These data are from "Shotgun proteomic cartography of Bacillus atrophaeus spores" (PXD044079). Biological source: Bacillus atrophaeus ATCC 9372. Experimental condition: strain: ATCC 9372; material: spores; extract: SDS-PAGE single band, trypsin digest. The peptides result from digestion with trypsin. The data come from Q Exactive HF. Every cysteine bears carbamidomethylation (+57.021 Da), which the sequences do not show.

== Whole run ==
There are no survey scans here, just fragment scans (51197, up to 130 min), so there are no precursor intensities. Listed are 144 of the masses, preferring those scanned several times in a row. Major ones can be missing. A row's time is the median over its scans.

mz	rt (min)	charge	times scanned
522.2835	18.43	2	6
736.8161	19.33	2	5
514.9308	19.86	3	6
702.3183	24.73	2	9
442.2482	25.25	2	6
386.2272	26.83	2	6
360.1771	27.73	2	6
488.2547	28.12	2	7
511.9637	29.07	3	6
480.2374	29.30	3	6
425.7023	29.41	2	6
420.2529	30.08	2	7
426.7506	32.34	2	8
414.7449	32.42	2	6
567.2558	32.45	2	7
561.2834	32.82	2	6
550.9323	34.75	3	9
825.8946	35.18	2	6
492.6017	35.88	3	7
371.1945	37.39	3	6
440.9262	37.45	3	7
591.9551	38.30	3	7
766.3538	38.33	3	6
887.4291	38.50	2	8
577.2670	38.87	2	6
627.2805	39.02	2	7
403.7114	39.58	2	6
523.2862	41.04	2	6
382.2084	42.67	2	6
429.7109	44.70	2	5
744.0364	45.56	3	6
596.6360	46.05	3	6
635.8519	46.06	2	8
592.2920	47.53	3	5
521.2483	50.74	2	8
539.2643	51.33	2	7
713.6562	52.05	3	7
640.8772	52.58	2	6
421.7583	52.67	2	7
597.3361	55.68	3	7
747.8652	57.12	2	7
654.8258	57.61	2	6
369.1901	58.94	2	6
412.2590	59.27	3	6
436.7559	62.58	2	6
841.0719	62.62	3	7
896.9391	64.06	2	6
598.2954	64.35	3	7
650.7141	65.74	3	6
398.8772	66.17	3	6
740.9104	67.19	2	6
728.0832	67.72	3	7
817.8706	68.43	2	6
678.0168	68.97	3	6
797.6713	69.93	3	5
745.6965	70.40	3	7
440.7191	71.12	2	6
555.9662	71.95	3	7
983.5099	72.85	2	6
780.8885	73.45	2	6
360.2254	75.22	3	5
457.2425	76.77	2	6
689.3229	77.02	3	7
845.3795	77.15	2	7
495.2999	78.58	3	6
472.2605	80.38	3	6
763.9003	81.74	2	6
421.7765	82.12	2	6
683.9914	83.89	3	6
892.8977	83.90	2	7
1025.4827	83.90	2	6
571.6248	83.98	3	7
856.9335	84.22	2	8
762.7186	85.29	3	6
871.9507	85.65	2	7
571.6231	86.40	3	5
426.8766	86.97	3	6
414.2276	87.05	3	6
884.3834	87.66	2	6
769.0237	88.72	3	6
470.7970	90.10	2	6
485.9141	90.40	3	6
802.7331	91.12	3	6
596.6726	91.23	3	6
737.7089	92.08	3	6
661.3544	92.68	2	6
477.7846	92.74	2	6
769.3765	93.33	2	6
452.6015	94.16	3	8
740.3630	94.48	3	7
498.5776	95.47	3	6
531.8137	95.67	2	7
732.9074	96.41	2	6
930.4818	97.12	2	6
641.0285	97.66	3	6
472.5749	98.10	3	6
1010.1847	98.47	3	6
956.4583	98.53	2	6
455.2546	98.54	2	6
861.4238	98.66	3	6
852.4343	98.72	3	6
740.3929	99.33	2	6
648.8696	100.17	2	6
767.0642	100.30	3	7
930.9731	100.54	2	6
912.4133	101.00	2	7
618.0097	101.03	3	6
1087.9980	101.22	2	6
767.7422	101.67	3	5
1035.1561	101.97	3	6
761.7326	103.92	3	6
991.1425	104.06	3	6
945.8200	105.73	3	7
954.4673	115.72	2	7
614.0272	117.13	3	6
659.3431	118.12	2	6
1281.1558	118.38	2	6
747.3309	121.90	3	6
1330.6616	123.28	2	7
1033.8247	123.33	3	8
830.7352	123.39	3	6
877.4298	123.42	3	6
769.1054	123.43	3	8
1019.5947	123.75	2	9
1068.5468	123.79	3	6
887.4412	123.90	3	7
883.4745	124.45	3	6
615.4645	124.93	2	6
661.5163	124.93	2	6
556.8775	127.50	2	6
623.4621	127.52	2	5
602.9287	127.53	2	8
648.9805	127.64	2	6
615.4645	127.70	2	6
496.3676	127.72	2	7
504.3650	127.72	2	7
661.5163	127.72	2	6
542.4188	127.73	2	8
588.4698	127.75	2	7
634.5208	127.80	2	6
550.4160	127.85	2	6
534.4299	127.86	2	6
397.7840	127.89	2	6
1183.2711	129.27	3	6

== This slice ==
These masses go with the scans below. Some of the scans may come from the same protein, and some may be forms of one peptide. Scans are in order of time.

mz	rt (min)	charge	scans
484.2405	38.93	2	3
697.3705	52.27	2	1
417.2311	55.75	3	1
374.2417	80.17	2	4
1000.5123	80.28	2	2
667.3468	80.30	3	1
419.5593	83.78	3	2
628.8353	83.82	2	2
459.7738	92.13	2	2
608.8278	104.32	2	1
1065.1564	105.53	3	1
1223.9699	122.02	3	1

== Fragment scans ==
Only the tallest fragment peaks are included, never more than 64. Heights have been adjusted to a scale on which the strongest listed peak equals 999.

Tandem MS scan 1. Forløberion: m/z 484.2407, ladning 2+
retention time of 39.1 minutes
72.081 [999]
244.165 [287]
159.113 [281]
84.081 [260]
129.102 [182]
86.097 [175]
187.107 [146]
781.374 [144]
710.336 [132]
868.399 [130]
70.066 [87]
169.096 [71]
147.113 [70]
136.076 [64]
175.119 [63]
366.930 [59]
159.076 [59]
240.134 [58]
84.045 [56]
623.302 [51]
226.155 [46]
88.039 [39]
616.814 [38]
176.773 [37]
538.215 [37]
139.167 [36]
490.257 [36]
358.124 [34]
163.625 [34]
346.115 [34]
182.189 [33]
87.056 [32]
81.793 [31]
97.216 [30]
Top hit: VSASDYTPK (confidence 0.99)
Protein: NADPH dehydrogenase (namA, A0ABM5LYM7)
Peak identities: 72.081 -> V immonium; 244.165 -> y2; 159.113 -> a2; 84.081 -> K-NH3 immonium; 129.102 -> y1-H2O; 187.107 -> b2; 781.374 -> y7; 710.336 -> y6; 868.399 -> y8; 70.066 -> P immonium; 169.096 -> b2-H2O; 147.113 -> y1; 136.076 -> Y immonium; 159.076 -> internal-SA; 240.134 -> b3-H2O; 623.302 -> y5; 226.155 -> y2-H2O; 88.039 -> D immonium

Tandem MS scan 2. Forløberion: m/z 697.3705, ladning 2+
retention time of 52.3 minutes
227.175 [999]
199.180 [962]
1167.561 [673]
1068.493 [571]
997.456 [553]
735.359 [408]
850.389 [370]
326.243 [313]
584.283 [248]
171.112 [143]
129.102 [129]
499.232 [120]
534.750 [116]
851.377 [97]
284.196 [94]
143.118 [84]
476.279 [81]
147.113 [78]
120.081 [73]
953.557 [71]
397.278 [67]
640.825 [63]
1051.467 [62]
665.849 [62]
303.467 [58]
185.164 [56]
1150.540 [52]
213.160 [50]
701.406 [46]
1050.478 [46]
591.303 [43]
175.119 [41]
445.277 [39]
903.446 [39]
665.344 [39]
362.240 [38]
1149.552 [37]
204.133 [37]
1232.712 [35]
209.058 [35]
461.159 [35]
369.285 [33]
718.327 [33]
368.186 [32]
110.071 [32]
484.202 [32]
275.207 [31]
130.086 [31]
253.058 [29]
Top hit: IIVAFDGSDNSKK (confidence 0.99)
Protein: Stress response protein, UspA family (BATR1942_02470, A0ABM5LUC5)
Peak identities: 227.175 -> b2; 199.180 -> a2; 1167.561 -> y11; 1068.493 -> y10; 997.456 -> y9; 735.359 -> y7; 850.389 -> y8; 326.243 -> b3; 584.283 -> y11²⁺; 171.112 -> internal-VA; 129.102 -> y1-H2O; 499.232 -> y9²⁺; 534.750 -> y10²⁺; 284.196 -> internal-IVA; 143.118 -> internal-VA-CO; 476.279 -> y4; 147.113 -> y1; 120.081 -> F immonium; 397.278 -> b4; 640.825 -> y12²⁺; 1051.467 -> y10-NH3; 185.164 -> internal-IV-CO; 1150.540 -> y11-NH3; 213.160 -> internal-IV; 1050.478 -> y10-H2O; 591.303 -> y5; 362.240 -> y3; 1149.552 -> y11-H2O; 369.285 -> a4; 718.327 -> y7-NH3; 368.186 -> y7²⁺; 275.207 -> y2; 130.086 -> y1-NH3

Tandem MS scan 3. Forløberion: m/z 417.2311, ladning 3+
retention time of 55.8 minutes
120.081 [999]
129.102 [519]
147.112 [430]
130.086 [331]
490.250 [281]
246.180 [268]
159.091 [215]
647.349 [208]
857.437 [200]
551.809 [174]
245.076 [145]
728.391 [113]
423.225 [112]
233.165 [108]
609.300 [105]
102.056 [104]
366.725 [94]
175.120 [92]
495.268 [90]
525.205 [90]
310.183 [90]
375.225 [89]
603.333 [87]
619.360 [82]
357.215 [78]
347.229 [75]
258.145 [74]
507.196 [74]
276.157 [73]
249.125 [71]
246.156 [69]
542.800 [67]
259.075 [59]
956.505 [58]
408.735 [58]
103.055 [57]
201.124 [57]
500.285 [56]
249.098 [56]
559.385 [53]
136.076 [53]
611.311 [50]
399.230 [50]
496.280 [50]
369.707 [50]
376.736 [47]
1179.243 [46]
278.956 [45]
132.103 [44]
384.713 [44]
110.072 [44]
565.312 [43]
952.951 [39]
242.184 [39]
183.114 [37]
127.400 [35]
Top hit: FLRETIDEVK (confidence 0.99)
Protein: NADPH dehydrogenase (namA, A0ABM5LYM7)
Peak identities: 120.081 -> F immonium; 129.102 -> y1-H2O; 147.112 -> y1; 130.086 -> y1-NH3; 490.250 -> y4; 246.180 -> y2; 647.349 -> b5; 551.809 -> y9²⁺; 245.076 -> internal-DE; 233.165 -> a2; 102.056 -> E immonium; 495.268 -> y8²⁺; 375.225 -> y3; 603.333 -> y5; 619.360 -> a5; 357.215 -> y3-H2O; 542.800 -> y9-H2O²⁺; 500.285 -> internal-LRET

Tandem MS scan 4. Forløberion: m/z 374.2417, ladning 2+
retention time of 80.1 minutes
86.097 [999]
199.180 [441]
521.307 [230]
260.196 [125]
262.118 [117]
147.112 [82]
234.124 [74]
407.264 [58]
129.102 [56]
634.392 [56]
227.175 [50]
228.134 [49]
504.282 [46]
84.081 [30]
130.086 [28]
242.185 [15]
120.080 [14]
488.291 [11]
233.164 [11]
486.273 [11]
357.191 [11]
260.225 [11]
Top hit: no reliable match

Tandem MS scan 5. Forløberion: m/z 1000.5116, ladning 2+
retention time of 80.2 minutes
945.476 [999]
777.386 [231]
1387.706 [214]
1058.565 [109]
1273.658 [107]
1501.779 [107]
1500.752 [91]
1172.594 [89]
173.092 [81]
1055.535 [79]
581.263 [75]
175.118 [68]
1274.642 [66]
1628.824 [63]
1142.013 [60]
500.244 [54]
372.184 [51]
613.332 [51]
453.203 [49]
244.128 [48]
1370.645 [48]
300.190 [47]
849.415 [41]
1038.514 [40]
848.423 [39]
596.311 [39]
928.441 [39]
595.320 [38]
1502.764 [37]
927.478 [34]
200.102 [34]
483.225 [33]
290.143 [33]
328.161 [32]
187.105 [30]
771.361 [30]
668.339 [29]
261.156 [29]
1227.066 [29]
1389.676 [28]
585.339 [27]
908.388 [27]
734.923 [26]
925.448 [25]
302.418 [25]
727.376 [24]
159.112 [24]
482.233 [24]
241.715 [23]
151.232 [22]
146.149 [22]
Top hit: TAAQQLNTNIPAPVQYDR (confidence 0.99)
Protein: NADPH dehydrogenase (namA, A0ABM5LYM7)
Peak identities: 945.476 -> y8; 777.386 -> y6; 1387.706 -> y12; 1058.565 -> y9; 1273.658 -> y11; 1500.752 -> y13; 1172.594 -> y10; 173.092 -> b2; 1055.535 -> b10; 581.263 -> y4; 175.118 -> y1; 1628.824 -> y14; 500.244 -> b5; 372.184 -> b4; 613.332 -> b6; 453.203 -> y3; 244.128 -> b3; 1370.645 -> y12-NH3; 1038.514 -> b10-NH3; 848.423 -> y7; 596.311 -> b6-NH3; 928.441 -> y8-NH3; 595.320 -> b6-H2O; 927.478 -> y8-H2O; 200.102 -> internal-AQ; 483.225 -> b5-NH3; 290.143 -> y2; 328.161 -> internal-AQQ; 925.448 -> b9-NH3; 727.376 -> b7; 482.233 -> b5-H2O

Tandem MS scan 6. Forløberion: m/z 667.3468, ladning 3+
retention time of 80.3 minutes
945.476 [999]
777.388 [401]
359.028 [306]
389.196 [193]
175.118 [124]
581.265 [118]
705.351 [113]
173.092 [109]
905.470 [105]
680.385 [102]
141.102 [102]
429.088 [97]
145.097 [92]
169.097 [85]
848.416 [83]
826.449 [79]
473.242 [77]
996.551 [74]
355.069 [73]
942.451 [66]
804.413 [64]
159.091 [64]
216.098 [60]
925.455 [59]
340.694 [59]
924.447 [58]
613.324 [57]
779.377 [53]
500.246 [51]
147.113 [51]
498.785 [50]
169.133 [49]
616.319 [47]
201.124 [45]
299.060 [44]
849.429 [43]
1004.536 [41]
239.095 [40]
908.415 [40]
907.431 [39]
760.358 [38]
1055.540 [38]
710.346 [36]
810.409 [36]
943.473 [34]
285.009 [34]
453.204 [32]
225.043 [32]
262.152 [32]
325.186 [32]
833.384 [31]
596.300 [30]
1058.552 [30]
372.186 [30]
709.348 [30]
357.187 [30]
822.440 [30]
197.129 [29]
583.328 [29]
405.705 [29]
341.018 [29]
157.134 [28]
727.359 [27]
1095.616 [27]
The same neutral mass as scan 5, in a different charge state and at about the same time. Shared peaks include that scan's b10, y1, y3, y4, y6, y7, y8 and y9.
Top hit: TAAQQLNTNIPAPVQYDR (confidence 0.99)
Protein: NADPH dehydrogenase (namA, A0ABM5LYM7)
Peak identities: 945.476 -> y8; 777.388 -> y6; 389.196 -> y6²⁺; 175.118 -> y1; 581.265 -> y4; 173.092 -> b2; 905.470 -> y16-H2O²⁺; 141.102 -> internal-PA-CO; 145.097 -> a2; 169.097 -> internal-PA; 848.416 -> y7; 473.242 -> y8²⁺; 942.451 -> b9; 216.098 -> internal-NT; 925.455 -> b9-NH3; 924.447 -> b9-H2O; 613.324 -> b6; 500.246 -> b5; 169.133 -> internal-PV-CO; 760.358 -> y6-NH3; 1055.540 -> b10; 710.346 -> b7-NH3; 810.409 -> b8-H2O; 453.204 -> y3; 325.186 -> internal-NIP; 596.300 -> b6-NH3; 1058.552 -> y9; 372.186 -> b4; 709.348 -> b7-H2O; 197.129 -> internal-PV; 727.359 -> b7

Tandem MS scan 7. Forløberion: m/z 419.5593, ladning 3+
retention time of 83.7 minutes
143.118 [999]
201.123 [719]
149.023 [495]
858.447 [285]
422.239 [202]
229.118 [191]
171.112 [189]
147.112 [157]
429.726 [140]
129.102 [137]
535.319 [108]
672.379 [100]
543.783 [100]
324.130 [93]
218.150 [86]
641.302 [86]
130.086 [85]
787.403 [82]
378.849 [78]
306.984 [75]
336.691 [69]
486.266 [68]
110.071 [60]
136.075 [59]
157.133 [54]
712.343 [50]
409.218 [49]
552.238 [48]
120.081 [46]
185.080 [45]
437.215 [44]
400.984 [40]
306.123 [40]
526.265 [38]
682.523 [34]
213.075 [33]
Top hit: GLDIADHIGFAK (confidence 0.99)
Protein: NADPH dehydrogenase (namA, A0ABM5LYM7)
Peak identities: 143.118 -> a2; 201.123 -> y2-NH3; 858.447 -> y8; 422.239 -> y4; 229.118 -> internal-LD; 171.112 -> b2; 147.112 -> y1; 429.726 -> y8²⁺; 129.102 -> y1-H2O; 535.319 -> y5; 672.379 -> y6; 543.783 -> y10²⁺; 324.130 -> internal-ADH; 218.150 -> y2; 130.086 -> y1-NH3; 787.403 -> y7; 336.691 -> y6²⁺; 486.266 -> y9²⁺; 110.071 -> H immonium; 409.218 -> b8-H2O²⁺; 120.081 -> F immonium; 437.215 -> internal-IADH

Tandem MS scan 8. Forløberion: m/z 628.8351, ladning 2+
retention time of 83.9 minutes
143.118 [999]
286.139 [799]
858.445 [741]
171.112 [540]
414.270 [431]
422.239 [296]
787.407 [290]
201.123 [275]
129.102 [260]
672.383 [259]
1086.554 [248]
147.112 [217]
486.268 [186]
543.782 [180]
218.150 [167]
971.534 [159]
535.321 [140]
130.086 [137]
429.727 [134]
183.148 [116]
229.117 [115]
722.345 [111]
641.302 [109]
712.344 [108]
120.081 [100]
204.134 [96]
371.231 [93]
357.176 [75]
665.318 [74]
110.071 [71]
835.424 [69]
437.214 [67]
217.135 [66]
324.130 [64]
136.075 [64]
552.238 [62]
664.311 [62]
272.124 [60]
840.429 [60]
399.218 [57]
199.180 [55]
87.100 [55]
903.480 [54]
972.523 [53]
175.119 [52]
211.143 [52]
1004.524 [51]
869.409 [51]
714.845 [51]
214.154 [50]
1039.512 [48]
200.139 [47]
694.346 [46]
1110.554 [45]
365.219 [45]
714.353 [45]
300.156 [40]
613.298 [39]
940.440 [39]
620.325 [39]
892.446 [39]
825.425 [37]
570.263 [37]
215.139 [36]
Same neutral mass as scan 7, in a different charge state and at about the same time. Shared peaks include scan 7's y4, y5, y6, y7, y8, y8²⁺, y9²⁺ and y10²⁺.
Top hit: GLDIADHIGFAK (confidence 0.99)
Protein: NADPH dehydrogenase (namA, A0ABM5LYM7)
Peak identities: 143.118 -> a2; 286.139 -> b3; 858.445 -> y8; 171.112 -> b2; 422.239 -> y4; 787.407 -> y7; 201.123 -> y2-NH3; 129.102 -> y1-H2O; 672.383 -> y6; 1086.554 -> y10; 147.112 -> y1; 486.268 -> y9²⁺; 543.782 -> y10²⁺; 218.150 -> y2; 971.534 -> y9; 535.321 -> y5; 130.086 -> y1-NH3; 429.727 -> y8²⁺; 229.117 -> internal-LD; 722.345 -> b7; 120.081 -> F immonium; 371.231 -> a4; 110.071 -> H immonium; 835.424 -> b8; 437.214 -> internal-IADH; 324.130 -> internal-ADH; 840.429 -> y8-H2O; 399.218 -> b4; 1039.512 -> b10; 200.139 -> y2-H2O; 694.346 -> a7; 1110.554 -> b11; 365.219 -> y3; 300.156 -> internal-DIA; 620.325 -> parent-NH3²⁺; 892.446 -> b9

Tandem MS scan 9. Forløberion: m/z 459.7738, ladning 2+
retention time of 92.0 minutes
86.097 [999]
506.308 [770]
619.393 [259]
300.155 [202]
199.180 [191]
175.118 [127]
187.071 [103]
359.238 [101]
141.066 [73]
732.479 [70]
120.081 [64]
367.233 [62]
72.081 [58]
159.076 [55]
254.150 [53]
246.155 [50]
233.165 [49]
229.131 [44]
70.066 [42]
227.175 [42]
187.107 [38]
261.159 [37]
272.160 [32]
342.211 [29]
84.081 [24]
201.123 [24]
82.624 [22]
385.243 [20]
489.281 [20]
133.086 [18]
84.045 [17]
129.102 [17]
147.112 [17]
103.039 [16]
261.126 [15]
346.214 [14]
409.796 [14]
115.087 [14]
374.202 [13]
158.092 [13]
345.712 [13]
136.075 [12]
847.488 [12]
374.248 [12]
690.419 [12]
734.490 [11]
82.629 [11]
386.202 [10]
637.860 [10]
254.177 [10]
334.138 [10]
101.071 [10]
Top hit: ADLIFIAR (confidence 0.99)
Protein: NADPH dehydrogenase (namA, A0ABM5LYM7)
Peak identities: 86.097 -> L/I immonium; 506.308 -> y4; 619.393 -> y5; 300.155 -> b3; 199.180 -> internal-LI-CO; 175.118 -> y1; 187.071 -> b2; 359.238 -> y3; 732.479 -> y6; 120.081 -> F immonium; 159.076 -> a2; 246.155 -> y2; 233.165 -> internal-IF-CO; 229.131 -> y2-NH3; 227.175 -> internal-LI; 261.159 -> internal-IF; 272.160 -> a3; 342.211 -> y3-NH3; 489.281 -> y4-NH3; 158.092 -> y1-NH3

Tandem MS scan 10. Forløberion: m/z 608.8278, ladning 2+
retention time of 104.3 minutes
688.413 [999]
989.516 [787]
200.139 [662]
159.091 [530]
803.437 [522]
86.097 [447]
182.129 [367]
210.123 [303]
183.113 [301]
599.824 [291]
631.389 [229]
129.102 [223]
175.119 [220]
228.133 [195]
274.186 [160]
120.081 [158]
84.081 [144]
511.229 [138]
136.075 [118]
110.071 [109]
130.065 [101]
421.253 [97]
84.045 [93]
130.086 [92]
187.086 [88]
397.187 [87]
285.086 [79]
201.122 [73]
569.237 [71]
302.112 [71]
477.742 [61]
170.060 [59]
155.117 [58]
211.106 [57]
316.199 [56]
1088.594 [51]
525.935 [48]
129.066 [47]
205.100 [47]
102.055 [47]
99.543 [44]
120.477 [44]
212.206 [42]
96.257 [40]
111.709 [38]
Top hit: QVWDGPLFVR (confidence 0.99)
Protein: NADPH dehydrogenase (namA, A0ABM5LYM7)
Peak identities: 688.413 -> y6; 989.516 -> y8; 200.139 -> a2; 159.091 -> W immonium; 803.437 -> y7; 86.097 -> L/I immonium; 210.123 -> b2-H2O; 599.824 -> parent-H2O²⁺; 631.389 -> y5; 175.119 -> y1; 228.133 -> b2; 274.186 -> y2; 120.081 -> F immonium; 511.229 -> b4-H2O; 421.253 -> y3; 84.045 -> Q-NH3 immonium; 397.187 -> b3-NH3; 569.237 -> b5-NH3; 302.112 -> internal-WD; 211.106 -> b2-NH3; 316.199 -> y5²⁺; 1088.594 -> y9

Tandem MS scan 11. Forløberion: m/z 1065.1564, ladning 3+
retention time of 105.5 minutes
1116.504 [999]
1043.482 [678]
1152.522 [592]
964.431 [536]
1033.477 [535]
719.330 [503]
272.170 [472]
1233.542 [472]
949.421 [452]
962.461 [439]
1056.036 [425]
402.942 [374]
Top hit: AELEGDIYAPSAIAFDEHSNTPVEMTEEK (confidence 0.60)
Protein: NADPH dehydrogenase (namA, A0ABM5LYM7), if the peptide is right
Peak identities: 1116.504 -> b21²⁺; 1233.542 -> y22²⁺; 962.461 -> b9

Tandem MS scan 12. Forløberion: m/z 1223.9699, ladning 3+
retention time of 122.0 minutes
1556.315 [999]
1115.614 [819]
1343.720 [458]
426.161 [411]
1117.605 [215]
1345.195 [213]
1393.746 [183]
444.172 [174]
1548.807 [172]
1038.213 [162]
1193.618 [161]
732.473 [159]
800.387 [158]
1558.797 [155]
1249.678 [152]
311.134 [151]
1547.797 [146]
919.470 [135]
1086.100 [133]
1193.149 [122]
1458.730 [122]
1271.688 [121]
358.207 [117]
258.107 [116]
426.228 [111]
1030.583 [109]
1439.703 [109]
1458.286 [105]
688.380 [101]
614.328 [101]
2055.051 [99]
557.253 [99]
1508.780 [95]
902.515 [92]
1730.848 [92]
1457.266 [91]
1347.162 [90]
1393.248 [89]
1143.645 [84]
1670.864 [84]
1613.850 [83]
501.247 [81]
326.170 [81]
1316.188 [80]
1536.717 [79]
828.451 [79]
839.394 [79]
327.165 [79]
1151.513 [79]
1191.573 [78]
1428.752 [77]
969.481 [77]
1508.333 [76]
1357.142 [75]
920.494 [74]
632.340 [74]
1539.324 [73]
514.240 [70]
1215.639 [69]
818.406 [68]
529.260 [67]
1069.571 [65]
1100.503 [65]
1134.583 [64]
Top hit: EQADIPTGAVGMITNGLAAEEILQNGRADLIFIAR with an M+2 precursor (confidence 0.90)
Protein: NADPH dehydrogenase (namA, A0ABM5LYM7)
Peak identities: 1556.315 -> y30²⁺; 1343.720 -> y25²⁺; 426.161 -> b4-H2O; 1393.746 -> y26²⁺ iso1; 444.172 -> b4; 732.473 -> y6; 1249.678 -> y23²⁺; 311.134 -> b3-H2O; 1547.797 -> y30-NH3²⁺; 1193.149 -> y22²⁺; 258.107 -> b2; 557.253 -> b5; 1457.266 -> y28²⁺; 1393.248 -> y26²⁺; 326.170 -> internal-DIP; 327.165 -> internal-PTGA; 1428.752 -> y27²⁺; 920.494 -> y16-H2O²⁺; 529.260 -> a5

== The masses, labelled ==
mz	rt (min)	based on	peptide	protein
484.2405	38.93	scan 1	VSASDYTPK	namA
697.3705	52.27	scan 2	IIVAFDGSDNSKK	Stress response protein, UspA family (A0ABM5LUC5)
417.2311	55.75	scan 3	FLRETIDEVK	namA
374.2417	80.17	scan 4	unknown	-
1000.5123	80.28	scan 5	TAAQQLNTNIPAPVQYDR	namA
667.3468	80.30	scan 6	TAAQQLNTNIPAPVQYDR	namA
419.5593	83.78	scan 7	GLDIADHIGFAK	namA
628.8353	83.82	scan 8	GLDIADHIGFAK	namA
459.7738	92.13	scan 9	ADLIFIAR	namA
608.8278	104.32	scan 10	QVWDGPLFVR	namA
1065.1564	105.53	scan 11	AELEGDIYAPSAIAFDEHSNTPVEMTEEK (uncertain)	namA, if the peptide is right
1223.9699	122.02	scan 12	EQADIPTGAVGMITNGLAAEEILQNGRADLIFIAR with an M+2 precursor	namA

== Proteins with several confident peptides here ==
- Scans 1, 3, 5, 6, 7, 8, 9, 10 and 12: 7 peptides of NADPH dehydrogenase (namA, A0ABM5LYM7). These scans cover residues 196-236, 274-308 and 319-336 of its 338 residues. Scan 11 may belong here too.